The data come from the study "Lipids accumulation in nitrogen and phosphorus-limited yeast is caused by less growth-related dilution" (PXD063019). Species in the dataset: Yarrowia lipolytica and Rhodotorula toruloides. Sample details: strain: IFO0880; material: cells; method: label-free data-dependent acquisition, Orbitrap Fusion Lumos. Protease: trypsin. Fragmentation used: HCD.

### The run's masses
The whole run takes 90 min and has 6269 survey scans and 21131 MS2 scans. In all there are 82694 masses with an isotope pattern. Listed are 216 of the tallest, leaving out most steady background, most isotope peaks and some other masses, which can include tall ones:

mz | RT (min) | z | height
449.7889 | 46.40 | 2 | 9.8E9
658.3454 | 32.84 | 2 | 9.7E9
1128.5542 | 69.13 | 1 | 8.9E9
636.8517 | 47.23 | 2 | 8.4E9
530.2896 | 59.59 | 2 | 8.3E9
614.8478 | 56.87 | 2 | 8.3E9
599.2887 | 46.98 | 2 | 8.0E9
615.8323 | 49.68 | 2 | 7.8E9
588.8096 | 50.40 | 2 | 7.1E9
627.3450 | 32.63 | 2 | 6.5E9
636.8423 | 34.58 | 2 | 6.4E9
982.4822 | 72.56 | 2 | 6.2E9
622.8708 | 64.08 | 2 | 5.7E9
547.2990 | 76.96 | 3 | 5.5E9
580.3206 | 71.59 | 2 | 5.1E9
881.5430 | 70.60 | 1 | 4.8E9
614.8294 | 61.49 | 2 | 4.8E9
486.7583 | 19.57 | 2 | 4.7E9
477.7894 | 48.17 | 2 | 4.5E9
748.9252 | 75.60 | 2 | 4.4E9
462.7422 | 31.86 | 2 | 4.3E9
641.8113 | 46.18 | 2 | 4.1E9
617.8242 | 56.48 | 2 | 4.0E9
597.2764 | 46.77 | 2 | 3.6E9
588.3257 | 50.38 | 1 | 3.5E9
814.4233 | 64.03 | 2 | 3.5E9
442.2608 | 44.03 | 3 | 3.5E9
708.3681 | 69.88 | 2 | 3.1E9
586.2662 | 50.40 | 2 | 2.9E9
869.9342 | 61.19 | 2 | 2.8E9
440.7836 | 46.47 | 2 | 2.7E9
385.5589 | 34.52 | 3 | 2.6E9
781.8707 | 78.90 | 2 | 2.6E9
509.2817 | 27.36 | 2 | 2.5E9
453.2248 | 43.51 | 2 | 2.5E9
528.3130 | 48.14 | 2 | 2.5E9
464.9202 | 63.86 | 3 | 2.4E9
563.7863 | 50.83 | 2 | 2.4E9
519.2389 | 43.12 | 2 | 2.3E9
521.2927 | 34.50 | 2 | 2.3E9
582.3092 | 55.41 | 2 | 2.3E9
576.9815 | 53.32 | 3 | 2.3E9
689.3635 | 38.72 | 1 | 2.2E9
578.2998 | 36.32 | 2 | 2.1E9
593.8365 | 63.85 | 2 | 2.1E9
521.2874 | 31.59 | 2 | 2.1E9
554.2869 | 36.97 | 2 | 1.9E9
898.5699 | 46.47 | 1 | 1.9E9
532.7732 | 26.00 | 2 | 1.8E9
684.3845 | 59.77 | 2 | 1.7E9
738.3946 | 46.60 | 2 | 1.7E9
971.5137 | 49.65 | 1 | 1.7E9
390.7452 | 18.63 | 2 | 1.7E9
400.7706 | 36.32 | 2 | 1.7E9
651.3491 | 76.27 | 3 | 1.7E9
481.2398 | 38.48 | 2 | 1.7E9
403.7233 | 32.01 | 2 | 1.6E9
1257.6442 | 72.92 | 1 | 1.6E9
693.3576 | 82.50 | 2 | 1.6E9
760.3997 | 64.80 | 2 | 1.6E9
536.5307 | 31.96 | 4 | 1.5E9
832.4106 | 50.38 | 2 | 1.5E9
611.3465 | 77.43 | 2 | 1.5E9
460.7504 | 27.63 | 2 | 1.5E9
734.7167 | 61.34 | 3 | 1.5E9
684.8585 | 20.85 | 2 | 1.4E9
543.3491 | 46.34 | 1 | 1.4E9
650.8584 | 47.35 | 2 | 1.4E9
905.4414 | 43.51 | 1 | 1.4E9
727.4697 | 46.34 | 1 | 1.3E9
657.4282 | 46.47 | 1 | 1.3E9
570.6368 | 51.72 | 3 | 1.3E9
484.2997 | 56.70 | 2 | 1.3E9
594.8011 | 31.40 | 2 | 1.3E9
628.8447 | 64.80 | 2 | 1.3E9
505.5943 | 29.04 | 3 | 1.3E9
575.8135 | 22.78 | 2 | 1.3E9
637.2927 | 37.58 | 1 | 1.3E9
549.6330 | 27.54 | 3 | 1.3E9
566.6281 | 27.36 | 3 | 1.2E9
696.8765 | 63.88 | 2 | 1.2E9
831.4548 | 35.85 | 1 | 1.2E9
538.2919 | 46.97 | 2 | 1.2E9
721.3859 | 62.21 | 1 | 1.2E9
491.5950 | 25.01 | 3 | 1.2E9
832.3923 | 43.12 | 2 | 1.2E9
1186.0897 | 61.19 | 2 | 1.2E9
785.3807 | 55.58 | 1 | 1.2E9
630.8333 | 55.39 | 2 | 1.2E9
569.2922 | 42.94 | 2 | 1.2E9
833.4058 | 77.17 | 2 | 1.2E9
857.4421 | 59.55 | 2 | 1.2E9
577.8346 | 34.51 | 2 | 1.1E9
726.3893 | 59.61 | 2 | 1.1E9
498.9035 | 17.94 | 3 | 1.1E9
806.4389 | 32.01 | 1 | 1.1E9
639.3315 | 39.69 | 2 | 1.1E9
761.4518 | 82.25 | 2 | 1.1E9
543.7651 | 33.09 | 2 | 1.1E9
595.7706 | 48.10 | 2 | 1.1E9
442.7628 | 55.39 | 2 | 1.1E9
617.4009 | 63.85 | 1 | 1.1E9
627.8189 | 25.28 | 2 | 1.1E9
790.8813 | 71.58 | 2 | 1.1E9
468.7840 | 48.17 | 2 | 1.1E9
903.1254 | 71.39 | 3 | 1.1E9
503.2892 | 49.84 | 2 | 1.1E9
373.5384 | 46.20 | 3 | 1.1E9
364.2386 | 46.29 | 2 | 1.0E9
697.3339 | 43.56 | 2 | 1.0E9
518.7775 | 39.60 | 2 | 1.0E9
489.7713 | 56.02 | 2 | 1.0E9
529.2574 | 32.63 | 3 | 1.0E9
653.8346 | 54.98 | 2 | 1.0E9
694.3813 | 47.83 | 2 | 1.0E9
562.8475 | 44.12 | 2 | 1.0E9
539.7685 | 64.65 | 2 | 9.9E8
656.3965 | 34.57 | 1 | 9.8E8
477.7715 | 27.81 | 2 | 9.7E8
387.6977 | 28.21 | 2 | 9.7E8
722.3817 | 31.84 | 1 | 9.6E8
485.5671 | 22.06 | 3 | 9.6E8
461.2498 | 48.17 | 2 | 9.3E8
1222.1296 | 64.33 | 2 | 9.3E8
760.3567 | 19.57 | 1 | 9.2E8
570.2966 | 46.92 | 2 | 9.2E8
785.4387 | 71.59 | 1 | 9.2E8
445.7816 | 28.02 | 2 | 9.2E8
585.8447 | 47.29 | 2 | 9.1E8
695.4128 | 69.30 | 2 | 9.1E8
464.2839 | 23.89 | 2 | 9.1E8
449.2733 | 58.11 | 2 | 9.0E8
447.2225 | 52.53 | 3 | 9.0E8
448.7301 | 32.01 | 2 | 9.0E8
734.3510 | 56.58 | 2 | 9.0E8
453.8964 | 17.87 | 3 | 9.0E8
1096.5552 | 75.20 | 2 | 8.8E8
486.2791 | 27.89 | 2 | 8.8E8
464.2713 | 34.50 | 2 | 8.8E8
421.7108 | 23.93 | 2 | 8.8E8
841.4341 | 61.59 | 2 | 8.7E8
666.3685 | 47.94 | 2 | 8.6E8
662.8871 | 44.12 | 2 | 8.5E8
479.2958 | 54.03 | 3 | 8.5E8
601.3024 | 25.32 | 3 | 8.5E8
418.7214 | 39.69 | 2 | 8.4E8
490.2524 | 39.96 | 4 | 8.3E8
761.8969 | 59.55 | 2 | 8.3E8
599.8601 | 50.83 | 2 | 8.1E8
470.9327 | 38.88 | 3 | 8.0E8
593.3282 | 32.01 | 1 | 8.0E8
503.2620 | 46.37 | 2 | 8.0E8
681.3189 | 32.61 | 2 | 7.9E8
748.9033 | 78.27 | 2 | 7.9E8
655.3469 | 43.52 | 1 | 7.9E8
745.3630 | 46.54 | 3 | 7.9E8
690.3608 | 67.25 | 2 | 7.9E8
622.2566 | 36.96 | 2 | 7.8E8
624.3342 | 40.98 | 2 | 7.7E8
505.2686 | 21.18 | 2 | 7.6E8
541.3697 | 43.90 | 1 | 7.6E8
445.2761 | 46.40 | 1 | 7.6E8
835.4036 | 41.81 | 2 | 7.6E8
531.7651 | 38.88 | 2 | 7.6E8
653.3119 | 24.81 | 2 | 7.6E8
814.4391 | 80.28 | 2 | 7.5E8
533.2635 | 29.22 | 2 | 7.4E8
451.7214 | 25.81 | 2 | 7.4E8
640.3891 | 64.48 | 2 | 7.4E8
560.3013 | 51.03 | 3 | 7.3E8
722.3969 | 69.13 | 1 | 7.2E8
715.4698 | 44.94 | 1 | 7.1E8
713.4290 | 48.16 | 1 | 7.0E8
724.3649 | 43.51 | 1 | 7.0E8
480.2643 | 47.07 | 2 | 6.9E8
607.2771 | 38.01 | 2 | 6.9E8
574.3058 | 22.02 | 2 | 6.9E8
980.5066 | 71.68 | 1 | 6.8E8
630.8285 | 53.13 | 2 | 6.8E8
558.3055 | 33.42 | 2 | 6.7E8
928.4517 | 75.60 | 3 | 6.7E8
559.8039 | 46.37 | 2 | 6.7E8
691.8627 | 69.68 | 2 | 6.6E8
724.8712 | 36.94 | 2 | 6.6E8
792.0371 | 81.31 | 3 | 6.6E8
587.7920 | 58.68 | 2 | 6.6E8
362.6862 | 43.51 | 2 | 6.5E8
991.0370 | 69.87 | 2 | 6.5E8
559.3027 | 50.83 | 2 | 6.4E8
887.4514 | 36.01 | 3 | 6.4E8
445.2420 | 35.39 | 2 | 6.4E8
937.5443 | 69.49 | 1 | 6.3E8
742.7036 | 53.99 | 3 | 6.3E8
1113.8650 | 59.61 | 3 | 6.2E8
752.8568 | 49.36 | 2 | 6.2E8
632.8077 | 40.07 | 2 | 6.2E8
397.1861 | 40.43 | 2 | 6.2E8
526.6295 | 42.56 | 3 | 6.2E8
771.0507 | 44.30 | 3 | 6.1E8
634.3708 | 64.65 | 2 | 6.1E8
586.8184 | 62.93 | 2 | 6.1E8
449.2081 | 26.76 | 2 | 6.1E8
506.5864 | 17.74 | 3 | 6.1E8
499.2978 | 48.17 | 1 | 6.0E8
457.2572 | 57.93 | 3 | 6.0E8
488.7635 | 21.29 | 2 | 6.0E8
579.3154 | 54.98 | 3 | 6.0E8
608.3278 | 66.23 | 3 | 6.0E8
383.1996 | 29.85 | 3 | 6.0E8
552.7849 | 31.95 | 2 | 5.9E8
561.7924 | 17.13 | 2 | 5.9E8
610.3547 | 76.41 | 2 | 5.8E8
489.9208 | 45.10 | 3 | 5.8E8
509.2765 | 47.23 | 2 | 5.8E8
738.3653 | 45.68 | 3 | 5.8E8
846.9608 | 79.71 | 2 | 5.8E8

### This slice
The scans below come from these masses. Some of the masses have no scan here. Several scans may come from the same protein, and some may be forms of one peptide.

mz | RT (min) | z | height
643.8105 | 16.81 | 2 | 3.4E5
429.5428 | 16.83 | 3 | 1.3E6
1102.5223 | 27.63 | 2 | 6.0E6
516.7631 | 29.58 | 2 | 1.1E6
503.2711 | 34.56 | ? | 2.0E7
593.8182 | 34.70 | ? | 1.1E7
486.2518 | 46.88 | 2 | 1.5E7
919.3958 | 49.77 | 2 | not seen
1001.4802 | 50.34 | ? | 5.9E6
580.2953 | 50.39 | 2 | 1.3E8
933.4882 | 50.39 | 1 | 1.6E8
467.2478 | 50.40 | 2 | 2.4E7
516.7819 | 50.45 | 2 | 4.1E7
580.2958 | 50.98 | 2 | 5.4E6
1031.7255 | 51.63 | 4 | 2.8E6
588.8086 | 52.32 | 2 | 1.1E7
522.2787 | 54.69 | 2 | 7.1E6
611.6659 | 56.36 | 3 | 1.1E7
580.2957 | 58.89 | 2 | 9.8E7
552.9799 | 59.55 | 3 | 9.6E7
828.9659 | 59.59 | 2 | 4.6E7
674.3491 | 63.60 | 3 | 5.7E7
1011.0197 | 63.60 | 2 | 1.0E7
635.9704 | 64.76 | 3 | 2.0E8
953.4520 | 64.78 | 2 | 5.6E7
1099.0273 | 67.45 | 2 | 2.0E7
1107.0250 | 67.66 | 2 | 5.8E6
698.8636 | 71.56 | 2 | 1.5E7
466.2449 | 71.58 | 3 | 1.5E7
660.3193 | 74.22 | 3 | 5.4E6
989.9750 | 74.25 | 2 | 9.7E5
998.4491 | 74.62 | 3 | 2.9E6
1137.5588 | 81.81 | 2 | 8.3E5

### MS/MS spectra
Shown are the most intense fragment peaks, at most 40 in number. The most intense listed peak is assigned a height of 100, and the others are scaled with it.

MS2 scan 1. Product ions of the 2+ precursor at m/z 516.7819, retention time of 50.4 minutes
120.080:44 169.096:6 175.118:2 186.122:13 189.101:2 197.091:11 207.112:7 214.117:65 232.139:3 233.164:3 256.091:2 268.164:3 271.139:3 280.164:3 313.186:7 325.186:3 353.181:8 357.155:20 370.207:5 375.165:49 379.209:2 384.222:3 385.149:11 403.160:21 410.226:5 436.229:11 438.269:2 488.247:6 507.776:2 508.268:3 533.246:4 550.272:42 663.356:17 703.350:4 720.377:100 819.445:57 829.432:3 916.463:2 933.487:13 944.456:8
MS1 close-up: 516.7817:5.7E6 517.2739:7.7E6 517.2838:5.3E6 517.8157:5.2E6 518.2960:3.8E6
Potential peptides:
1. VNVGINGFGR [very high, 99%]
Assignments:
| m/z | ion |
|---|---|
| 175.118 | y1 +R |
| 232.139 | y2 +G |
| 379.209 | y3 +F |
| 436.229 | y4 +G |
| 550.272 | y5 +N |
| 663.356 | y6 +I |
| 720.377 | y7 +G |
| 819.445 | y8 +V |
| 410.226 | y8++ |
| 933.487 | y9 +N |
| 214.117 | b2 +VN |
| 313.186 | b3 +V |
| 370.207 | b4 +G |
| 533.246 | y5-NH3 |
| 703.350 | y7-NH3 |
| 916.463 | y9-NH3 |
| 197.091 | b2-NH3 |
| 353.181 | b4-NH3 |
| 186.122 | a2 |
| 507.776 | parent-H2O++ |
| 508.268 | parent-NH3++ |
| 271.139 | NVG internal |
| 384.222 | NVGI internal |
| 120.080 | immonium F |

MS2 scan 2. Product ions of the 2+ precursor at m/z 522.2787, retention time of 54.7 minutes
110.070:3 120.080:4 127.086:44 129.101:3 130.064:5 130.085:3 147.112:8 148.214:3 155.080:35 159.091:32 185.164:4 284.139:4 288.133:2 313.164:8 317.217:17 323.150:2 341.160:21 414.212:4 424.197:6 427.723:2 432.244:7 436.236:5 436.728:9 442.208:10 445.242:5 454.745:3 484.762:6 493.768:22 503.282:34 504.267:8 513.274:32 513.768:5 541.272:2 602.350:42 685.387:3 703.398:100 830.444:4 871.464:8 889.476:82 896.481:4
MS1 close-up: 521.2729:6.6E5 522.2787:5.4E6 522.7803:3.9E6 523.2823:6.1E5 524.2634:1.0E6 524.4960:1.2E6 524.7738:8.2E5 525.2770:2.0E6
Potential peptides:
1. GPWTVADGLK [very high, 99%]
Assignments:
| m/z | ion |
|---|---|
| 147.112 | y1 +K |
| 317.217 | y3 +GL |
| 432.244 | y4 +D |
| 503.282 | y5 +A |
| 602.350 | y6 +V |
| 703.398 | y7 +T |
| 889.476 | y8 +W |
| 445.242 | y8++ |
| 493.768 | y9++ +P |
| 155.080 | b2 +GP |
| 341.160 | b3 +W |
| 442.208 | b4 +T |
| 541.272 | b5 +V |
| 129.101 | y1-H2O |
| 130.085 | y1-NH3 |
| 685.387 | y7-H2O |
| 871.464 | y8-H2O |
| 436.236 | y8-H2O++ |
| 436.728 | y8-NH3++ |
| 484.762 | y9-H2O++ |
| 323.150 | b3-H2O |
| 424.197 | b4-H2O |
| 127.086 | a2 |
| 313.164 | a3 |
| 414.212 | a4 |
| 513.274 | parent-H2O++ |
| 513.768 | parent-NH3++ |
| 284.139 | PW internal |
| 288.133 | WT internal |
| 159.091 | immonium W |

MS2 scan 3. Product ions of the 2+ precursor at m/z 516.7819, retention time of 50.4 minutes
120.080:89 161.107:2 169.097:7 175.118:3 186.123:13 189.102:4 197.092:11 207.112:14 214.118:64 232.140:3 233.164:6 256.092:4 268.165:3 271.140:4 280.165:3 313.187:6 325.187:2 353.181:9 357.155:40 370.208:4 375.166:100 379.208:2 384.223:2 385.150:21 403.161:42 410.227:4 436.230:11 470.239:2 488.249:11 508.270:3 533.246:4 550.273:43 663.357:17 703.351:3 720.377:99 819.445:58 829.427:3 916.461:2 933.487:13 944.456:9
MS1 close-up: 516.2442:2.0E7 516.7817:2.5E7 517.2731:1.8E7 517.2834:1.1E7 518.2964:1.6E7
Same precursor as scan 1 and at about the same time. The peaks in common include scan 1's y3, y4, y5, y6, y7, y8, y8++ and y9.
Potential peptides:
1. VNVGINGFGR [very high, 99%]
Assignments:
| m/z | ion |
|---|---|
| 175.118 | y1 +R |
| 232.140 | y2 +G |
| 379.208 | y3 +F |
| 436.230 | y4 +G |
| 550.273 | y5 +N |
| 663.357 | y6 +I |
| 720.377 | y7 +G |
| 819.445 | y8 +V |
| 410.227 | y8++ |
| 933.487 | y9 +N |
| 214.118 | b2 +VN |
| 313.187 | b3 +V |
| 370.208 | b4 +G |
| 533.246 | y5-NH3 |
| 703.351 | y7-NH3 |
| 916.461 | y9-NH3 |
| 197.092 | b2-NH3 |
| 353.181 | b4-NH3 |
| 186.123 | a2 |
| 508.270 | parent-NH3++ |
| 271.140 | NVG internal |
| 384.223 | NVGI internal |
| 120.080 | immonium F |

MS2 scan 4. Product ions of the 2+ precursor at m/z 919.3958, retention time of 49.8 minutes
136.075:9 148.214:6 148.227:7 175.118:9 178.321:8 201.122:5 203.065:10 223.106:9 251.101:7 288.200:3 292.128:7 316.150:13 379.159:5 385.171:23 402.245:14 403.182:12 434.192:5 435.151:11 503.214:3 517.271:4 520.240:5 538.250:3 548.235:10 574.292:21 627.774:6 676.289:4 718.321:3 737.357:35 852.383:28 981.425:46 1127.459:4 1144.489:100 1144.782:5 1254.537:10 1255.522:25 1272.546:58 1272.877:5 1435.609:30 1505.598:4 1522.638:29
Potential peptides:
1. SDISYQYEDYGDNIR [low, 50%]
2. SDISYQYEDYGDNLR [low, 50%]
Assignments for the leading candidate:
| m/z | ion |
|---|---|
| 175.118 | y1 +R |
| 288.200 | y2 +I |
| 402.245 | y3 +N |
| 517.271 | y4 +D |
| 574.292 | y5 +G |
| 737.357 | y6 +Y |
| 852.383 | y7 +D |
| 981.425 | y8 +E |
| 1144.489 | y9 +Y |
| 1272.546 | y10 +Q |
| 1435.609 | y11 +Y |
| 1522.638 | y12 +S |
| 203.065 | b2 +SD |
| 316.150 | b3 +I |
| 403.182 | b4 +S |
| 1127.459 | y9-NH3 |
| 1254.537 | y10-H2O |
| 1255.522 | y10-NH3 |
| 627.774 | y10-H2O++ |
| 385.171 | b4-H2O |
| 548.235 | b5-H2O |
| 676.289 | b6-H2O |
| 201.122 | IS internal |
| 223.106 | SY-CO internal |
| 251.101 | SY internal |
| 292.128 | YQ internal |
| 379.159 | SYQ internal |
| 136.075 | immonium Y |

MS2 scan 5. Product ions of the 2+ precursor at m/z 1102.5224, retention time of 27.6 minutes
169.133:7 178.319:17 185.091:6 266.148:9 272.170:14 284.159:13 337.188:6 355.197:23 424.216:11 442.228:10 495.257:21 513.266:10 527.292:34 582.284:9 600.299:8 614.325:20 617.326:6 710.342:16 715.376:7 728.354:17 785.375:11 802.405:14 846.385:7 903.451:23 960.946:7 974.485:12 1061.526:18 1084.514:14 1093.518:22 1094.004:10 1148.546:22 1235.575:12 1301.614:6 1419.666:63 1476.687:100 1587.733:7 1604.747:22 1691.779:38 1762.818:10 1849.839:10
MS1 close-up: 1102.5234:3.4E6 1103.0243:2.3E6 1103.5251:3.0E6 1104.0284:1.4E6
Potential peptides:
1. SPVASASQGPSSSSATSTSPSAPR [very high, 99%]
Assignments:
| m/z | ion |
|---|---|
| 272.170 | y2 +PR |
| 527.292 | y5 +PSA |
| 614.325 | y6 +S |
| 715.376 | y7 +T |
| 802.405 | y8 +S |
| 903.451 | y9 +T |
| 974.485 | y10 +A |
| 1061.526 | y11 +S |
| 1148.546 | y12 +S |
| 1235.575 | y13 +S |
| 1419.666 | y15 +PS |
| 710.342 | y15++ |
| 1476.687 | y16 +G |
| 1604.747 | y17 +Q |
| 1691.779 | y18 +S |
| 846.385 | y18++ |
| 1762.818 | y19 +A |
| 1849.839 | y20 +S |
| 960.946 | y21++ +A |
| 185.091 | b2 +SP |
| 284.159 | b3 +V |
| 355.197 | b4 +A |
| 442.228 | b5 +S |
| 513.266 | b6 +A |
| 600.299 | b7 +S |
| 728.354 | b8 +Q |
| 785.375 | b9 +G |
| 1587.733 | y17-NH3 |
| 266.148 | b3-H2O |
| 337.188 | b4-H2O |
| 424.216 | b5-H2O |
| 495.257 | b6-H2O |
| 582.284 | b7-H2O |
| 1093.518 | parent-H2O++ |
| 1094.004 | parent-NH3++ |

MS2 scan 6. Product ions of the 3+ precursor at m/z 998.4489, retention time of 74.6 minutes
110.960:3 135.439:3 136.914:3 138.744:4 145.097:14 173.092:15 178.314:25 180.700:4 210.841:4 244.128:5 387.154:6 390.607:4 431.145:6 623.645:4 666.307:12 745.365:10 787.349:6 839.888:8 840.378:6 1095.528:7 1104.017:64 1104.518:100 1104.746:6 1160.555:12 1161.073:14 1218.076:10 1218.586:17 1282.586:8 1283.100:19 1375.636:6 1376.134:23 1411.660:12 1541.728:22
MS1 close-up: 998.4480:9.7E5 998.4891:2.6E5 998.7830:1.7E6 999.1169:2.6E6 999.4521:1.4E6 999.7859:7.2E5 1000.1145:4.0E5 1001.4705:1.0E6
Potential peptides:
1. TAAGEEDLPSSAWHPEQC(nem)LTPSEAWR [high, 90%]
Assignments:
| m/z | ion |
|---|---|
| 745.365 | y6 |
| 1541.728 | y12 |
| 839.888 | y13++ +H |
| 1104.017 | y18++ |
| 1160.555 | y19++ +L |
| 1218.076 | y20++ +D |
| 1282.586 | y21++ +E |
| 1375.636 | y23++ +GE |
| 173.092 | b2 +TA |
| 244.128 | b3 +A |
| 787.349 | b8 |
| 145.097 | a2 |
| 387.154 | AGEE internal |
| 431.145 | GEED internal |
| 666.307 | PSSAWH internal |
| 1104.518 | y18++ M+1 |
| 1218.586 | y20++ M+1 |

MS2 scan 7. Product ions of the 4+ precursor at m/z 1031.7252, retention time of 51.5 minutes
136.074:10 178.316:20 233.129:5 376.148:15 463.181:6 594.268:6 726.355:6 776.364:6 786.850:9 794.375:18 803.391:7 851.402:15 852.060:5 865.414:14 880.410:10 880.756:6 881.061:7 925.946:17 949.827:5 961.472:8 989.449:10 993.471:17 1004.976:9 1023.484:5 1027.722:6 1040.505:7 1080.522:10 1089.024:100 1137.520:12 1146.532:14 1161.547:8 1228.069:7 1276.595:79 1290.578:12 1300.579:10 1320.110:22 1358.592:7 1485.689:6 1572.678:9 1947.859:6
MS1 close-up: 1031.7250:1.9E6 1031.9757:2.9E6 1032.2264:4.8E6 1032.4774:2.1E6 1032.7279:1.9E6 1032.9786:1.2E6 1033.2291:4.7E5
Potential peptides:
1. AQHEQTVAQSGYGQSPYDPASAPVQHVETAGEGEEDVVR [very high, 99%]
Assignments:
| m/z | ion |
|---|---|
| 803.391 | y7 |
| 989.449 | y9 +GE |
| 1161.547 | y11 +TA |
| 1290.578 | y12 +E |
| 925.946 | y17++ |
| 961.472 | y18++ +A |
| 1004.976 | y19++ +S |
| 1040.505 | y20++ +A |
| 1089.024 | y21++ +P |
| 726.355 | y21+++ |
| 1146.532 | y22++ +D |
| 1228.069 | y23++ +Y |
| 1276.595 | y24++ +P |
| 851.402 | y24+++ |
| 1320.110 | y25++ +S |
| 880.410 | y25+++ |
| 594.268 | b5 |
| 794.375 | b7 +TV |
| 865.414 | b8 +A |
| 993.471 | b9 +Q |
| 1080.522 | b10 +S |
| 1137.520 | b11 +G |
| 1300.579 | b12 +Y |
| 1485.689 | b14 +GQ |
| 1572.678 | b15 +S |
| 786.850 | b15++ |
| 1947.859 | b18 +PYD |
| 776.364 | b7-H2O |
| 376.148 | PYD internal |
| 463.181 | SPYD internal |
| 136.074 | immonium Y |

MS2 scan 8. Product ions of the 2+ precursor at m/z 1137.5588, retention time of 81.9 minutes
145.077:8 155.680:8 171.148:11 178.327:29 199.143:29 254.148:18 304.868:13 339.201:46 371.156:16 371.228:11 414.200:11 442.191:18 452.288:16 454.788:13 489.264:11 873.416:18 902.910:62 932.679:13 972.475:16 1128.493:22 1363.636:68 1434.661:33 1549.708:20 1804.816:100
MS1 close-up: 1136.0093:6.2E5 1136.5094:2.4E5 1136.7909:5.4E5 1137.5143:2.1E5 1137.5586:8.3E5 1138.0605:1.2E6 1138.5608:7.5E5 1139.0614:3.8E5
Potential peptides:
1. VVISAPSADAPMYVC(nem)GVNLDK [high, 90%]
Assignments:
| m/z | ion |
|---|---|
| 489.264 | y4 |
| 873.416 | y7 +C(nem)GV |
| 972.475 | y8 +V |
| 1363.636 | y11 +PMY |
| 1434.661 | y12 +A |
| 1549.708 | y13 +D |
| 1804.816 | y16 +PSA |
| 902.910 | y16++ |
| 199.143 | b2 +VV |
| 452.288 | b5-H2O |
| 171.148 | a2 |
| 371.156 | PSAD internal |
| 371.228 | VISA internal |
| 442.191 | PSADA internal |

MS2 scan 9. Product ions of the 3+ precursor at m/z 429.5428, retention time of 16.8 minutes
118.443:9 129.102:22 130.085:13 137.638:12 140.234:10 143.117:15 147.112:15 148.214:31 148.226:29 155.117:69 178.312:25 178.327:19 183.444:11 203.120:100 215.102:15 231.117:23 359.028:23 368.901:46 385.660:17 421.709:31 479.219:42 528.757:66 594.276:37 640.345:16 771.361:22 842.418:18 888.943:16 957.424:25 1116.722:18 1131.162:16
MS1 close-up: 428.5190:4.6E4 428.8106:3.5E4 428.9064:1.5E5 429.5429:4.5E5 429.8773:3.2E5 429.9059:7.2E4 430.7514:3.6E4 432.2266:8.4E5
Potential peptides:
1. VMVDASHANSQK [very high, 99%]
Assignments:
| m/z | ion |
|---|---|
| 147.112 | y1 +K |
| 771.361 | y7 |
| 842.418 | y8 +A |
| 421.709 | y8++ |
| 957.424 | y9 +D |
| 479.219 | y9++ |
| 528.757 | y10++ +V |
| 594.276 | y11++ +M |
| 231.117 | b2 +VM |
| 129.102 | y1-H2O |
| 130.085 | y1-NH3 |
| 203.120 | a2 |
| 215.102 | VD internal |

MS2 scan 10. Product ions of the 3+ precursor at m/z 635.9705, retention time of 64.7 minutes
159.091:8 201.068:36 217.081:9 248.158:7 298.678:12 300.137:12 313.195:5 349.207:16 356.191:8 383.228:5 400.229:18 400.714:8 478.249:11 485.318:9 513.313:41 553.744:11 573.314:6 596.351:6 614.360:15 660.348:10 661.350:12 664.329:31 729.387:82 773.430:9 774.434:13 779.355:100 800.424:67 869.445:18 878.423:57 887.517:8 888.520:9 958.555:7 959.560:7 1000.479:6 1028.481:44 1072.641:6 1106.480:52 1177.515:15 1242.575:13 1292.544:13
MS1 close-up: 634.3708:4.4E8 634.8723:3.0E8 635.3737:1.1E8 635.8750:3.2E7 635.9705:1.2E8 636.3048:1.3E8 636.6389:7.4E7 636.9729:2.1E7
Potential peptides:
1. RGVSITDAC(nem)VDWETTK [very high, 99%]
Assignments:
| m/z | ion |
|---|---|
| 248.158 | y2 +TK |
| 349.207 | y3 +T |
| 478.249 | y4 +E |
| 664.329 | y5 +W |
| 779.355 | y6 +D |
| 878.423 | y7 +V |
| 1106.480 | y8 +C(nem) |
| 553.744 | y8++ |
| 1177.515 | y9 +A |
| 1292.544 | y10 +D |
| 313.195 | b3 +RGV |
| 400.229 | b4 +S |
| 513.313 | b5 +I |
| 614.360 | b6 +T |
| 729.387 | b7 +D |
| 800.424 | b8 +A |
| 400.714 | b8++ |
| 1028.481 | b9 +C(nem) |
| 1242.575 | b11 +VD |
| 596.351 | b6-H2O |
| 298.678 | b6-H2O++ |
| 356.191 | b7-H2O++ |
| 485.318 | a5 |
| 1000.479 | a9 |
| 217.081 | TD internal |
| 159.091 | immonium W |

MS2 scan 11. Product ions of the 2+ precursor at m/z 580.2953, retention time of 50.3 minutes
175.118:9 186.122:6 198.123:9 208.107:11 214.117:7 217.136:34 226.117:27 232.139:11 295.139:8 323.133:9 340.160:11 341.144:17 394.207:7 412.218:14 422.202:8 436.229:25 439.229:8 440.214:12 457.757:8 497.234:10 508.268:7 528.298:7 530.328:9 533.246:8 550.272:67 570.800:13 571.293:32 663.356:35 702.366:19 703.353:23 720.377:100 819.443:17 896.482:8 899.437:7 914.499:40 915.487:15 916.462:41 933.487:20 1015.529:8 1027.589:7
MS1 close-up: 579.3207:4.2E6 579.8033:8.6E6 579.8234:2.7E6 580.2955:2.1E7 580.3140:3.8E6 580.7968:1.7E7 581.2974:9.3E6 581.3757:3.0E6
Relative to scan 1, the neutral mass is about 127.03 Da heavier. The peaks in common include scan 1's y1, y2, y4, y5, y6, y7 and y8. Shifted by that mass: scan 1's b2 to 341.144 (b4 here), b3 to 440.214 (b5 here), b4 to 497.234 (b6 here).
Potential peptides:
1. GSVN(-nh3)VGINGFGR [moderate, 75%]
Assignments:
| m/z | ion |
|---|---|
| 175.118 | y1 +R |
| 232.139 | y2 +G |
| 436.229 | y4 +GF |
| 550.272 | y5 +N |
| 663.356 | y6 +I |
| 720.377 | y7 +G |
| 819.443 | y8 +V |
| 916.462 | y9 +N(-nh3) |
| 1015.529 | y10 +V |
| 508.268 | y10++ |
| 341.144 | b4 |
| 440.214 | b5 +V |
| 497.234 | b6 +G |
| 533.246 | y5-NH3 |
| 703.353 | y7-NH3 |
| 899.437 | y9-NH3 |
| 226.117 | b3-H2O |
| 323.133 | b4-H2O |
| 422.202 | b5-H2O |
| 412.218 | a5 |
| 571.293 | parent-H2O++ |

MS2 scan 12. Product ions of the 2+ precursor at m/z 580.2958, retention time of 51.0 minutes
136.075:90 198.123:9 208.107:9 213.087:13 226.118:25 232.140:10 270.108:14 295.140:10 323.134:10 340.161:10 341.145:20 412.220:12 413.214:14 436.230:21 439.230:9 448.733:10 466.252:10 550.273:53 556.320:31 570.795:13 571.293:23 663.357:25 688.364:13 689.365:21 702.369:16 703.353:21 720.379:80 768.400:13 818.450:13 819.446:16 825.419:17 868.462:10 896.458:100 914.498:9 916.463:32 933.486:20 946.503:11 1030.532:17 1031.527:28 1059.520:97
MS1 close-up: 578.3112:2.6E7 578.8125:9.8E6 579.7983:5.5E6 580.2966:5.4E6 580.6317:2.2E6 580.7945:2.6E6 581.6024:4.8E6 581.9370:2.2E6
Against scan 1, this peptide measures about 127.03 Da heavier. The peaks in common include scan 1's y2, y4, y5, y6, y7 and y8. Shifted by that mass: that scan's b2 to 341.145 (b4 here).
Potential peptides:
1. GSVN(-nh3)VGINGFGR [moderate, 75%]
Assignments:
| m/z | ion |
|---|---|
| 232.140 | y2 +GR |
| 436.230 | y4 +GF |
| 550.273 | y5 +N |
| 663.357 | y6 +I |
| 720.379 | y7 +G |
| 819.446 | y8 +V |
| 916.463 | y9 +N(-nh3) |
| 341.145 | b4 |
| 703.353 | y7-NH3 |
| 226.118 | b3-H2O |
| 323.134 | b4-H2O |
| 571.293 | parent-H2O++ |

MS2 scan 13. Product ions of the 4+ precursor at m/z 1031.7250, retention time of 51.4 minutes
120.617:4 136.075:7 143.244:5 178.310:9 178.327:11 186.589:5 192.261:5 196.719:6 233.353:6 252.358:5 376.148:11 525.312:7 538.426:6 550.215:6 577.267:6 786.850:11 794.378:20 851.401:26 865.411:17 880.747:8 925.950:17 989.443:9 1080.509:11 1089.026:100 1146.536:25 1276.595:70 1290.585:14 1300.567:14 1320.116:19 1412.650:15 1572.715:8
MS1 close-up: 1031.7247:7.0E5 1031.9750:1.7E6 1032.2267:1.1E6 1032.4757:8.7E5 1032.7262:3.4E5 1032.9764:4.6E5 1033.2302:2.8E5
Same precursor as scan 7 and at about the same time. The peaks in common include scan 7's y9, y12, y17++, y21++, y22++, y24++, y24+++ and y25++.
Potential peptides:
1. AQHEQTVAQSGYGQSPYDPASAPVQHVETAGEGEEDVVR [high, 90%]
Assignments:
| m/z | ion |
|---|---|
| 989.443 | y9 |
| 1290.585 | y12 +ETA |
| 925.950 | y17++ |
| 1089.026 | y21++ |
| 1146.536 | y22++ +D |
| 1276.595 | y24++ +PY |
| 851.401 | y24+++ |
| 1320.116 | y25++ +S |
| 1412.650 | y27++ +GQ |
| 794.378 | b7 |
| 865.411 | b8 +A |
| 1080.509 | b10 +QS |
| 1300.567 | b12 +GY |
| 1572.715 | b15 +GQS |
| 786.850 | b15++ |
| 376.148 | PYD internal |
| 136.075 | immonium Y |

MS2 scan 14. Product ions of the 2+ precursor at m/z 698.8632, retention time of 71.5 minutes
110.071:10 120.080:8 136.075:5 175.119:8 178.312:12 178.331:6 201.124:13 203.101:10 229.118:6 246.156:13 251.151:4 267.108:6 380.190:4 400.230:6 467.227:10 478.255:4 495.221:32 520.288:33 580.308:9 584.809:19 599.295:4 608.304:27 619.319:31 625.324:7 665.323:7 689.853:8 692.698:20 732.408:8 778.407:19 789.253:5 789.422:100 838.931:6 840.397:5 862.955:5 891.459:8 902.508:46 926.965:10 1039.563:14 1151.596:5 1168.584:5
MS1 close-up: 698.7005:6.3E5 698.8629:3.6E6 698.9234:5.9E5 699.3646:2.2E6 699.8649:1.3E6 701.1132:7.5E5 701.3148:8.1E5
Potential peptides:
1. DIEHLGLPFEAR [very high, 99%]
Assignments:
| m/z | ion |
|---|---|
| 175.119 | y1 +R |
| 246.156 | y2 +A |
| 619.319 | y5 +PFE |
| 732.408 | y6 +L |
| 789.422 | y7 +G |
| 902.508 | y8 +L |
| 1039.563 | y9 +H |
| 520.288 | y9++ |
| 584.809 | y10++ +E |
| 229.118 | b2 +DI |
| 495.221 | b4 +EH |
| 608.304 | b5 +L |
| 665.323 | b6 +G |
| 778.407 | b7 +L |
| 201.124 | a2 |
| 467.227 | a4 |
| 580.308 | a5 |
| 689.853 | parent-H2O++ |
| 251.151 | HL internal |
| 267.108 | EH internal |
| 380.190 | IEH internal |
| 110.071 | immonium H |
| 120.080 | immonium F |

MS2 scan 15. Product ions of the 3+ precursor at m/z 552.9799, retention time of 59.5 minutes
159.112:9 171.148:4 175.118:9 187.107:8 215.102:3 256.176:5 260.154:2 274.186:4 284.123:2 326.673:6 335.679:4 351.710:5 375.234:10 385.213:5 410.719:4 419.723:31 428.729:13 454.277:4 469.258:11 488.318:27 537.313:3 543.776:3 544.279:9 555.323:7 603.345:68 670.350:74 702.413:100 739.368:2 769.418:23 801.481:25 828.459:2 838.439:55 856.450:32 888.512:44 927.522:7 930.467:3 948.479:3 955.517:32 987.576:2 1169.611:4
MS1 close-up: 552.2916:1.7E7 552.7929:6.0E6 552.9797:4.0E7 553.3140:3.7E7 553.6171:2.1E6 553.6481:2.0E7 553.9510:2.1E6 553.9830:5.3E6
Potential peptides:
1. RVPTTDVSVVDLTVR [very high, 99%]
Assignments:
| m/z | ion |
|---|---|
| 175.118 | y1 +R |
| 274.186 | y2 +V |
| 375.234 | y3 +T |
| 488.318 | y4 +L |
| 603.345 | y5 +D |
| 702.413 | y6 +V |
| 351.710 | y6++ |
| 801.481 | y7 +V |
| 888.512 | y8 +S |
| 987.576 | y9 +V |
| 256.176 | b2 +RV |
| 454.277 | b4 +PT |
| 555.323 | b5 +T |
| 670.350 | b6 +D |
| 335.679 | b6++ |
| 769.418 | b7 +V |
| 385.213 | b7++ |
| 856.450 | b8 +S |
| 428.729 | b8++ |
| 955.517 | b9 +V |
| 1169.611 | b11 +VD |
| 537.313 | b5-H2O |
| 326.673 | b6-H2O++ |
| 838.439 | b8-H2O |
| 419.723 | b8-H2O++ |
| 469.258 | b9-H2O++ |
| 828.459 | a8 |
| 927.522 | a9 |
| 159.112 | VS-CO internal |
| 187.107 | VS internal |
| 215.102 | DV internal |

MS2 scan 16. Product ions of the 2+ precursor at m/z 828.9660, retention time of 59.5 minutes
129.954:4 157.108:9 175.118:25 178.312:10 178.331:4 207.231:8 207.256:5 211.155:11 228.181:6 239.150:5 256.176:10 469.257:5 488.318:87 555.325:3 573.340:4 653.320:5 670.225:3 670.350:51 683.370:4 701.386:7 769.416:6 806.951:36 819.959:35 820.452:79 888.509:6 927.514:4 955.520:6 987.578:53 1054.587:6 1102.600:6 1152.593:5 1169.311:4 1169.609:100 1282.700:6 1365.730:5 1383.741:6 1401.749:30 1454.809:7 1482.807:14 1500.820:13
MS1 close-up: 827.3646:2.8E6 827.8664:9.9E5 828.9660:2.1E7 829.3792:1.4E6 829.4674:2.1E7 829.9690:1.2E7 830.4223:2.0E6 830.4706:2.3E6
Same neutral mass as scan 15, in a different charge state and at about the same time. Recurring here: scan 15's b6, b7, b9, b11, y1, y4, y8 and y9.
Potential peptides:
1. RVPTTDVSVVDLTVR [very high, 99%]
Assignments:
| m/z | ion |
|---|---|
| 175.118 | y1 +R |
| 488.318 | y4 +LTV |
| 888.509 | y8 |
| 987.578 | y9 +V |
| 1102.600 | y10 +D |
| 1401.749 | y13 +PTT |
| 701.386 | y13++ |
| 1500.820 | y14 +V |
| 256.176 | b2 +RV |
| 555.325 | b5 +PTT |
| 670.350 | b6 +D |
| 769.416 | b7 +V |
| 955.520 | b9 +SV |
| 1054.587 | b10 +V |
| 1169.609 | b11 +D |
| 1282.700 | b12 +L |
| 1383.741 | b13 +T |
| 1482.807 | b14 +V |
| 157.108 | y1-H2O |
| 239.150 | b2-NH3 |
| 653.320 | b6-NH3 |
| 469.257 | b9-H2O++ |
| 1152.593 | b11-NH3 |
| 1365.730 | b13-H2O |
| 683.370 | b13-H2O++ |
| 228.181 | a2 |
| 1454.809 | a14 |
| 819.959 | parent-H2O++ |
| 820.452 | parent-NH3++ |

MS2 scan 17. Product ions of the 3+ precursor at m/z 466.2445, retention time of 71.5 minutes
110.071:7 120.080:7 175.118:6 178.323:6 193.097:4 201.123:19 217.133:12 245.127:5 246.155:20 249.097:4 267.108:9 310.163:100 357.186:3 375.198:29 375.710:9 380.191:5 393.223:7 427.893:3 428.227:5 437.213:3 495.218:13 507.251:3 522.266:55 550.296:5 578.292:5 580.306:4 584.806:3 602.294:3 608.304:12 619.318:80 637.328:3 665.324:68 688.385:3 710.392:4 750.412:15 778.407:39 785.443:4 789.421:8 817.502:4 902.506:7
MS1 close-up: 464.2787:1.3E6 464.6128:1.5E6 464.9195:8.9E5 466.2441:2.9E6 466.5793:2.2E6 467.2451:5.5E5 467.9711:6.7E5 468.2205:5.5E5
The same neutral mass as scan 14, at another charge and at about the same time. Recurring here: scan 14's b6, b7, y1, y2, y5, y7, y8 and y10++.
Potential peptides:
1. DIEHLGLPFEAR [very high, 99%]
Assignments:
| m/z | ion |
|---|---|
| 175.118 | y1 +R |
| 246.155 | y2 +A |
| 375.198 | y3 +E |
| 522.266 | y4 +F |
| 619.318 | y5 +P |
| 310.163 | y5++ |
| 789.421 | y7 +GL |
| 902.506 | y8 +L |
| 584.806 | y10++ +EH |
| 495.218 | b4 |
| 608.304 | b5 +L |
| 665.324 | b6 +G |
| 778.407 | b7 +L |
| 357.186 | y3-H2O |
| 602.294 | y5-NH3 |
| 201.123 | a2 |
| 580.306 | a5 |
| 637.328 | a6 |
| 750.412 | a7 |
| 217.133 | PF-CO internal |
| 245.127 | PF internal |
| 249.097 | EH-H2O internal |
| 267.108 | EH internal |
| 380.191 | IEH internal |
| 437.213 | EHLG internal |
| 110.071 | immonium H |
| 120.080 | immonium F |

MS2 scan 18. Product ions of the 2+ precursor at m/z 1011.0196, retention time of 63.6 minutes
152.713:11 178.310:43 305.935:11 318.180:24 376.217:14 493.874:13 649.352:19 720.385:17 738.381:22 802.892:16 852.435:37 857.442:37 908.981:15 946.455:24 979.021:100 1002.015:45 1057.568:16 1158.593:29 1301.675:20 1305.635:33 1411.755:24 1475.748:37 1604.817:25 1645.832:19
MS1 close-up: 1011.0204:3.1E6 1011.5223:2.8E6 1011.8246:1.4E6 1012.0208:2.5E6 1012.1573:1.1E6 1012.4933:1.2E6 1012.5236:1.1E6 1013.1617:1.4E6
Potential peptides:
1. FGIVEGLM(ox)TTVHATTATQK [very high, 99%]
Assignments:
| m/z | ion |
|---|---|
| 376.217 | y3 +TQK |
| 649.352 | y6 +TTA |
| 720.385 | y7 +A |
| 857.442 | y8 +H |
| 1057.568 | y10 +TV |
| 1158.593 | y11 +T |
| 1305.635 | y12 +M(ox) |
| 1475.748 | y14 +GL |
| 738.381 | y14++ |
| 1604.817 | y15 +E |
| 802.892 | y15++ |
| 852.435 | y16++ +V |
| 908.981 | y17++ +I |
| 318.180 | b3 +FGI |
| 1301.675 | b12 |
| 1645.832 | b16 |
| 1411.755 | y14-CH4SO |
| 946.455 | b9-H2O |
| 979.021 | parent-CH4SO++ |
| 1002.015 | parent-H2O++ |

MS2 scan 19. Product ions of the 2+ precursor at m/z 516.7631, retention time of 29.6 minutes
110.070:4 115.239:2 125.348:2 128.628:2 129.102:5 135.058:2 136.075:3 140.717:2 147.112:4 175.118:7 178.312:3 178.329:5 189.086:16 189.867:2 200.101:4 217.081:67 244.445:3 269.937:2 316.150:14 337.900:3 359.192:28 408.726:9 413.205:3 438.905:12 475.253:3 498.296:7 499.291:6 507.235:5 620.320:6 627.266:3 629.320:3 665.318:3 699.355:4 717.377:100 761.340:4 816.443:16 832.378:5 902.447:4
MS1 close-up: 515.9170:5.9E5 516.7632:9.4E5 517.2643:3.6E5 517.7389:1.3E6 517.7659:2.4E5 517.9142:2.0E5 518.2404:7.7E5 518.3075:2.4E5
Potential peptides:
1. SEVPLSDASK [very high, 99%]
Assignments:
| m/z | ion |
|---|---|
| 147.112 | y1 +K |
| 507.235 | y5 |
| 620.320 | y6 +L |
| 717.377 | y7 +P |
| 359.192 | y7++ |
| 816.443 | y8 +V |
| 408.726 | y8++ |
| 217.081 | b2 +SE |
| 316.150 | b3 +V |
| 413.205 | b4 +P |
| 129.102 | y1-H2O |
| 189.086 | a2 |

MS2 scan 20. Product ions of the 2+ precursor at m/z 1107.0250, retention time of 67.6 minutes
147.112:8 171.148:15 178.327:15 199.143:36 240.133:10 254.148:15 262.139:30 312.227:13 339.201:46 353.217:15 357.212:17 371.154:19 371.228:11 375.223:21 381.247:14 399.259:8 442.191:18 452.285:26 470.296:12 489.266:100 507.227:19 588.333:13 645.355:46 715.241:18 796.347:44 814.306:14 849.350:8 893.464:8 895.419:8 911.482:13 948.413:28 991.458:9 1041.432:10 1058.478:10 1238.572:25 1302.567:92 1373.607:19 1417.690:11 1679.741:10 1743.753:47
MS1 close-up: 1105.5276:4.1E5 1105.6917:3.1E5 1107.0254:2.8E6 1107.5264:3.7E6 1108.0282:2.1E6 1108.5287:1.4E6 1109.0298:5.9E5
Against scan 8, this peptide measures about 61.07 Da lighter. Recurring here: scan 8's b2 and y4. Shifted by that mass: that scan's y11 to 1302.567, y12 to 1373.607, y16 to 1743.753.
Potential peptides:
1. VVISAPSADAPM(ox)YVC(triox)GVNLDK [high, 85%]
Assignments:
| m/z | ion |
|---|---|
| 147.112 | y1 +K |
| 262.139 | y2 +D |
| 375.223 | y3 +L |
| 489.266 | y4 +N |
| 588.333 | y5 +V |
| 645.355 | y6 +G |
| 796.347 | y7 +C(triox) |
| 895.419 | y8 +V |
| 1058.478 | y9 +Y |
| 1302.567 | y11 +PM(ox) |
| 1373.607 | y12 +A |
| 1743.753 | y16 |
| 199.143 | b2 +VV |
| 312.227 | b3 +I |
| 399.259 | b4 +S |
| 470.296 | b5 +A |
| 911.482 | b10 |
| 1417.690 | b14 |
| 357.212 | y3-H2O |
| 1238.572 | y11-CH4SO |
| 381.247 | b4-H2O |
| 452.285 | b5-H2O |
| 893.464 | b10-H2O |
| 171.148 | a2 |
| 371.154 | PSAD internal |
| 371.228 | VISA internal |
| 442.191 | PSADA internal |
| 507.227 | PM(ox)YV internal |
| 715.241 | PM(ox)YVC(triox)G internal |

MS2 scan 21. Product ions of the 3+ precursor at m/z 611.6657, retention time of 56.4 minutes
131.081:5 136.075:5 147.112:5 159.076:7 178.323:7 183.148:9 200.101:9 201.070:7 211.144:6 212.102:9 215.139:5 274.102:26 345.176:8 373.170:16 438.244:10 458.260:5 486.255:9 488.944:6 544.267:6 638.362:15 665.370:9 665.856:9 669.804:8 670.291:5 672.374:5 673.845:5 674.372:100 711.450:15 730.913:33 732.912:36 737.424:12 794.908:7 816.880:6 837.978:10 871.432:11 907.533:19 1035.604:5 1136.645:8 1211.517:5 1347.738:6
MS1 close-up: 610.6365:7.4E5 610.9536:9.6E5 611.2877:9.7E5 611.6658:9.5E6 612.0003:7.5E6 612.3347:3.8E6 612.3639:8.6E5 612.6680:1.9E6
Potential peptides:
1. TGDVLPNTQGLVTVGPHK [very high, 99%]
Assignments:
| m/z | ion |
|---|---|
| 147.112 | y1 +K |
| 438.244 | y4 +GPH |
| 638.362 | y6 +TV |
| 737.424 | y7 +V |
| 907.533 | y9 +GL |
| 1035.604 | y10 +Q |
| 1136.645 | y11 +T |
| 1347.738 | y13 +PN |
| 674.372 | y13++ |
| 730.913 | y14++ +L |
| 159.076 | b2 +TG |
| 274.102 | b3 +D |
| 373.170 | b4 +V |
| 486.255 | b5 +L |
| 665.370 | y13-H2O++ |
| 665.856 | y13-NH3++ |
| 131.081 | a2 |
| 345.176 | a4 |
| 458.260 | a5 |
| 183.148 | LP-CO internal |
| 211.144 | LP internal |
| 212.102 | PN internal |

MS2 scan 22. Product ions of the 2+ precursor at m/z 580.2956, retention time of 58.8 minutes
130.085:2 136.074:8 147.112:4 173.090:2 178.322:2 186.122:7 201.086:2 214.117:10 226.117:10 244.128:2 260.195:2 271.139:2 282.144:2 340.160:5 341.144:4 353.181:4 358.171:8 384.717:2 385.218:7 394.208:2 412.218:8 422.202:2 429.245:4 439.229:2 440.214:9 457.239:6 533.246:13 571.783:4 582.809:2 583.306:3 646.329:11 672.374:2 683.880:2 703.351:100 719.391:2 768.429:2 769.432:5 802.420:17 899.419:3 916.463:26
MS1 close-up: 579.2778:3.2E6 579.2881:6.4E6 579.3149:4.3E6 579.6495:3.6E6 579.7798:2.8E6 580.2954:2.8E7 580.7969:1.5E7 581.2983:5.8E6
Potential peptides:
1. GSVNVGIN(-nh3)GFGR [very low, 35%]
Assignments:
| m/z | ion |
|---|---|
| 533.246 | y5 |
| 646.329 | y6 +I |
| 703.351 | y7 +G |
| 802.420 | y8 +V |
| 916.463 | y9 +N |
| 244.128 | b3 +GSV |
| 358.171 | b4 +N |
| 457.239 | b5 +V |
| 226.117 | b3-H2O |
| 340.160 | b4-H2O |
| 341.144 | b4-NH3 |
| 439.229 | b5-H2O |
| 440.214 | b5-NH3 |
| 429.245 | a5 |
| 571.783 | parent-NH3++ |
| 186.122 | VN-CO internal |
| 214.117 | VN internal |
| 271.139 | NVG internal |

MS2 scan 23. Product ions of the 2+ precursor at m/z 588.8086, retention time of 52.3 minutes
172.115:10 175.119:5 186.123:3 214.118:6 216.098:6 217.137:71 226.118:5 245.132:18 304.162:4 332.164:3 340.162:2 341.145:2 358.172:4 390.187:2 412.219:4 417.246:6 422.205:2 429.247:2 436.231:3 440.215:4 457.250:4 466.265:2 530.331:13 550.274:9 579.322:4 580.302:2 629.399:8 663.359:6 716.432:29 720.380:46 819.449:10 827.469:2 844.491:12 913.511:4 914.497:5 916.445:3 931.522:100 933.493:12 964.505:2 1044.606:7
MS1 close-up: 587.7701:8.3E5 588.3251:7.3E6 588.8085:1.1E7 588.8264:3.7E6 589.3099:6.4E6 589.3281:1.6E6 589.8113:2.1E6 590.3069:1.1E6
Against scan 1, this peptide measures about 144.05 Da heavier. The peaks in common include scan 1's y1, y4, y5, y6, y7, y8 and y9. Shifted by that mass: scan 1's b2 to 358.172 (b4 here).
Potential peptides:
1. GSVNVGINGFGR [very high, 99%]
Assignments:
| m/z | ion |
|---|---|
| 175.119 | y1 +R |
| 436.231 | y4 +GFG |
| 550.274 | y5 +N |
| 663.359 | y6 +I |
| 720.380 | y7 +G |
| 819.449 | y8 +V |
| 933.493 | y9 +N |
| 358.172 | b4 |
| 226.118 | b3-H2O |
| 340.162 | b4-H2O |
| 341.145 | b4-NH3 |
| 440.215 | b5-NH3 |
| 580.302 | parent-NH3++ |

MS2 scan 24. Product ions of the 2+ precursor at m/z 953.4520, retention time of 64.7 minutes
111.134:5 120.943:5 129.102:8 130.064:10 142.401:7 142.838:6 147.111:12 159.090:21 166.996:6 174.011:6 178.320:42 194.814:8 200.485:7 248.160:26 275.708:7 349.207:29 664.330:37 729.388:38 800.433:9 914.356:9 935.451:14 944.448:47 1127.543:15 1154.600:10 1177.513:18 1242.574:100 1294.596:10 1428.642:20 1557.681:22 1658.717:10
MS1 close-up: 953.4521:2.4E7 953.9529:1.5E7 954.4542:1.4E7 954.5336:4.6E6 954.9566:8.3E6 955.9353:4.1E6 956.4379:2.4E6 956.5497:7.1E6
Same neutral mass as scan 10, at another charge and at about the same time. Shared peaks include scan 10's b7, b8, b11, y2, y3, y5 and y9.
Potential peptides:
1. RGVSITDAC(nem)VDWETTK [very high, 99%]
Assignments:
| m/z | ion |
|---|---|
| 147.111 | y1 +K |
| 248.160 | y2 +T |
| 349.207 | y3 +T |
| 664.330 | y5 +WE |
| 1177.513 | y9 |
| 729.388 | b7 |
| 800.433 | b8 +A |
| 1127.543 | b10 +C(nem)V |
| 1242.574 | b11 +D |
| 1428.642 | b12 +W |
| 1557.681 | b13 +E |
| 1658.717 | b14 +T |
| 129.102 | y1-H2O |
| 944.448 | parent-H2O++ |
| 159.090 | immonium W |

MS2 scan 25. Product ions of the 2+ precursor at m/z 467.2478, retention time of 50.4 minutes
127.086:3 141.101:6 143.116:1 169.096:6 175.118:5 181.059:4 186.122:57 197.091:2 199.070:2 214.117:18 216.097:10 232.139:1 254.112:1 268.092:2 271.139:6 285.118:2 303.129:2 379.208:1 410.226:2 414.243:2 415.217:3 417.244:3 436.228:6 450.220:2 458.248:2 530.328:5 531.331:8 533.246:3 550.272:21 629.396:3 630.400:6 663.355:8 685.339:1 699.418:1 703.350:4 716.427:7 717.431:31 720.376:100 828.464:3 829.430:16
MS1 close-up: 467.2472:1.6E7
Against scan 1, the neutral mass is about 99.07 Da lighter. The peaks in common include scan 1's y1, y2, y3, y4, y5, y6, y7 and y8++. Shifted by that mass: that scan's b3 to 214.117 (b2 here), b4 to 271.139 (b3 here).
Potential peptides:
1. NVGINGFGR [very high, 99%]
Assignments:
| m/z | ion |
|---|---|
| 175.118 | y1 +R |
| 232.139 | y2 +G |
| 379.208 | y3 +F |
| 436.228 | y4 +G |
| 550.272 | y5 +N |
| 663.355 | y6 +I |
| 720.376 | y7 +G |
| 410.226 | y8++ +V |
| 214.117 | b2 +NV |
| 271.139 | b3 +G |
| 533.246 | y5-NH3 |
| 703.350 | y7-NH3 |
| 197.091 | b2-NH3 |
| 254.112 | b3-NH3 |
| 186.122 | a2 |

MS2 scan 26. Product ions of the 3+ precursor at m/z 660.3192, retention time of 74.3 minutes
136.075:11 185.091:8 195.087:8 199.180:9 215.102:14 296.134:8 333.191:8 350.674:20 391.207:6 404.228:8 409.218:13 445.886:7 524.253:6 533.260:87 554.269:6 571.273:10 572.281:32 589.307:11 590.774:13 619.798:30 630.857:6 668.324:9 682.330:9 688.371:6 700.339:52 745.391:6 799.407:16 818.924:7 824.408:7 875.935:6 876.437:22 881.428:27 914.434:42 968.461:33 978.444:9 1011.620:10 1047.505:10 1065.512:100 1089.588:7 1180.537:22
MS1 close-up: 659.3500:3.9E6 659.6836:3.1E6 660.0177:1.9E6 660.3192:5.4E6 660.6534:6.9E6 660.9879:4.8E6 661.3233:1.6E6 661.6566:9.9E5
Potential peptides:
1. GHTLYQVDPSGSFWAWK [very high, 99%]
Assignments:
| m/z | ion |
|---|---|
| 333.191 | y2 +WK |
| 404.228 | y3 +A |
| 824.408 | y6 +SFW |
| 881.428 | y7 +G |
| 968.461 | y8 +S |
| 1065.512 | y9 +P |
| 533.260 | y9++ |
| 1180.537 | y10 +D |
| 590.774 | y10++ |
| 195.087 | b2 +GH |
| 296.134 | b3 +T |
| 409.218 | b4 +L |
| 572.281 | b5 +Y |
| 700.339 | b6 +Q |
| 350.674 | b6++ |
| 799.407 | b7 +V |
| 914.434 | b8 +D |
| 1047.505 | y9-H2O |
| 524.253 | y9-H2O++ |
| 391.207 | b4-H2O |
| 554.269 | b5-H2O |
| 682.330 | b6-H2O |
| 185.091 | PS internal |
| 215.102 | VD internal |
| 136.075 | immonium Y |

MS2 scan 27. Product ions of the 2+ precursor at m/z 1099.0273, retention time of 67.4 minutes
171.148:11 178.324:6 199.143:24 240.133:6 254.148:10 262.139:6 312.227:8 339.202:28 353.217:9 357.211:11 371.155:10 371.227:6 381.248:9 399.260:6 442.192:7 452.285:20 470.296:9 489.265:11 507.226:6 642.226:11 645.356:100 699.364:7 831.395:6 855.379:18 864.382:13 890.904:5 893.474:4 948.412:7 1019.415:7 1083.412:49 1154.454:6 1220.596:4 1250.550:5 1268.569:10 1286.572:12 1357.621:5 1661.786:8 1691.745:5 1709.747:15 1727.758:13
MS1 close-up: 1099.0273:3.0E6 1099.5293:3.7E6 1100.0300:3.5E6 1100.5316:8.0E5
Potential peptides:
1. VVISAPSADAPMYVC(triox)GVNLDK [very low, 35%]
Assignments:
| m/z | ion |
|---|---|
| 262.139 | y2 +DK |
| 489.265 | y4 +NL |
| 645.356 | y6 +GV |
| 1286.572 | y11 |
| 1357.621 | y12 +A |
| 1727.758 | y16 |
| 864.382 | y16++ |
| 199.143 | b2 +VV |
| 312.227 | b3 +I |
| 399.260 | b4 +S |
| 470.296 | b5 +A |
| 357.211 | y3-H2O |
| 1268.569 | y11-H2O |
| 1709.747 | y16-H2O |
| 855.379 | y16-H2O++ |
| 381.248 | b4-H2O |
| 452.285 | b5-H2O |
| 893.474 | b10-H2O |
| 171.148 | a2 |
| 371.155 | PSAD internal |
| 371.227 | VISA internal |
| 442.192 | PSADA internal |
| 642.226 | PMYVC(triox) internal |

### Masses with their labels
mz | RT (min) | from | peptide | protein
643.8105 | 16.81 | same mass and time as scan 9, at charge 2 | VMVDASHANSQK | Phospho-2-dehydro-3-deoxyheptonate aldolase (A0A061BNH9)
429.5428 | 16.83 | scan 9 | VMVDASHANSQK | Phospho-2-dehydro-3-deoxyheptonate aldolase (A0A061BNH9)
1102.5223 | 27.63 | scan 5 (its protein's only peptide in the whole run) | SPVASASQGPSSSSATSTSPSAPR | FGENESH: predicted gene_2.412 protein (A0A0K3C9R3) (rests on one peptide)
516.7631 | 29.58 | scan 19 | SEVPLSDASK | Phospho-2-dehydro-3-deoxyheptonate aldolase (A0A061BNH9)
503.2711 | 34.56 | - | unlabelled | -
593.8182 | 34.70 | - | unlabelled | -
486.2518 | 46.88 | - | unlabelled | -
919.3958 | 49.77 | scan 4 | SDISYQYEDYGDNIR (I or L uncertain) | Phospho-2-dehydro-3-deoxyheptonate aldolase (A0A061BNH9)
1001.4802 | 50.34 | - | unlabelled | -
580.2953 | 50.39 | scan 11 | GSVN(-nh3)VGINGFGR (uncertain) | Glyceraldehyde-3-phosphate dehydrogenase (A0A511KM39), if the peptide is right
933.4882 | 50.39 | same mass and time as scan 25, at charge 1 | NVGINGFGR | Glyceraldehyde-3-phosphate dehydrogenase (A0A511KM39)
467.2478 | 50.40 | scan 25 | NVGINGFGR | Glyceraldehyde-3-phosphate dehydrogenase (A0A511KM39)
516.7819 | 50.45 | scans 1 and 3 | VNVGINGFGR | Glyceraldehyde-3-phosphate dehydrogenase (A0A511KM39)
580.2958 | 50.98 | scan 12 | GSVN(-nh3)VGINGFGR (uncertain) | Glyceraldehyde-3-phosphate dehydrogenase (A0A511KM39), if the peptide is right
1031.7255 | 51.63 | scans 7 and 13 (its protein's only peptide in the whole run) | AQHEQTVAQSGYGQSPYDPASAPVQHVETAGEGEEDVVR | BY PROTMAP: gi|472588406|gb|EMS25878.1| cell wall integrity signaling protein [Rhodosporidium toruloides NP11] gi|647396197|emb|CDR38221.1| RHTO0S03e06150g1_1 [Rhodosporidium toruloides] (A0A0K3C523) (rests on one peptide)
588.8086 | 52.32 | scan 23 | GSVNVGINGFGR | Glyceraldehyde-3-phosphate dehydrogenase (A0A511KM39)
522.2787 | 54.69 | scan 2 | GPWTVADGLK | FGENESH: predicted gene_3.453 protein (A0A0K3CG16)
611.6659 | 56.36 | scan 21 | TGDVLPNTQGLVTVGPHK | Amidohydrolase 3 domain-containing protein (A0A2T0A9L7)
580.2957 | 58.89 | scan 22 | GSVNVGIN(-nh3)GFGR (only a guess) | Glyceraldehyde-3-phosphate dehydrogenase (A0A511KM39), if the peptide is right
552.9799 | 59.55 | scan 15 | RVPTTDVSVVDLTVR | Glyceraldehyde-3-phosphate dehydrogenase (A0A511KM39)
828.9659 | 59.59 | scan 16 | RVPTTDVSVVDLTVR | Glyceraldehyde-3-phosphate dehydrogenase (A0A511KM39)
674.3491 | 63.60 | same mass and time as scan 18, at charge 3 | FGIVEGLM(ox)TTVHATTATQK | Glyceraldehyde-3-phosphate dehydrogenase (A0A511KM39)
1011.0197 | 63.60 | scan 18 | FGIVEGLM(ox)TTVHATTATQK | Glyceraldehyde-3-phosphate dehydrogenase (A0A511KM39)
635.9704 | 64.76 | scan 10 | RGVSITDAC(nem)VDWETTK | Phospho-2-dehydro-3-deoxyheptonate aldolase (A0A061BNH9)
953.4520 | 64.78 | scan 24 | RGVSITDAC(nem)VDWETTK | Phospho-2-dehydro-3-deoxyheptonate aldolase (A0A061BNH9)
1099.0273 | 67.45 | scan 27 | VVISAPSADAPMYVC(triox)GVNLDK (only a guess) | Glyceraldehyde-3-phosphate dehydrogenase (A0A511KM39), if the peptide is right
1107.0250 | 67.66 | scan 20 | VVISAPSADAPM(ox)YVC(triox)GVNLDK | Glyceraldehyde-3-phosphate dehydrogenase (A0A511KM39)
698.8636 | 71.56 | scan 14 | DIEHLGLPFEAR | FGENESH: predicted gene_3.453 protein (A0A0K3CG16)
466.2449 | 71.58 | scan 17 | DIEHLGLPFEAR | FGENESH: predicted gene_3.453 protein (A0A0K3CG16)
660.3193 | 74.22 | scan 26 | GHTLYQVDPSGSFWAWK | Proteasome subunit alpha type (A0A511KD17)
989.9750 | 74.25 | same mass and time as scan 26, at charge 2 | GHTLYQVDPSGSFWAWK | Proteasome subunit alpha type (A0A511KD17)
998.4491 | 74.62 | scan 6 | TAAGEEDLPSSAWHPEQC(nem)LTPSEAWR | Amidohydrolase 3 domain-containing protein (A0A2T0A9L7)
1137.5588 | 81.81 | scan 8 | VVISAPSADAPMYVC(nem)GVNLDK | Glyceraldehyde-3-phosphate dehydrogenase (A0A511KM39)

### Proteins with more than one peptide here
- Scans 1, 3, 8, 15, 16, 18, 20, 23 and 25: 6 peptides of Glyceraldehyde-3-phosphate dehydrogenase (Rt10032_c15g5469, A0A511KM39). These scans cover residues 29-40, 146-166, 195-213 and 261-275 of its 343 residues. Scans 11, 12, 22 and 27 may belong here too.
- Scans 2, 14 and 17: 2 peptides of FGENESH: predicted gene_3.453 protein (FGENESH: predicted gene_3.453, A0A0K3CG16). These scans cover residues 175-186 and 496-505 of its 626 residues.
- Scans 4, 9, 10, 19 and 24: 4 peptides of Phospho-2-dehydro-3-deoxyheptonate aldolase (RHTO0S_19e00166g, A0A061BNH9). These scans cover residues 8-22, 37-46, 280-291 and 339-354 of its 371 residues.
- Scans 6 and 21: 2 peptides of Amidohydrolase 3 domain-containing protein (AAT19DRAFT_15068, A0A2T0A9L7). These scans cover residues 315-332 and 494-519 of its 571 residues.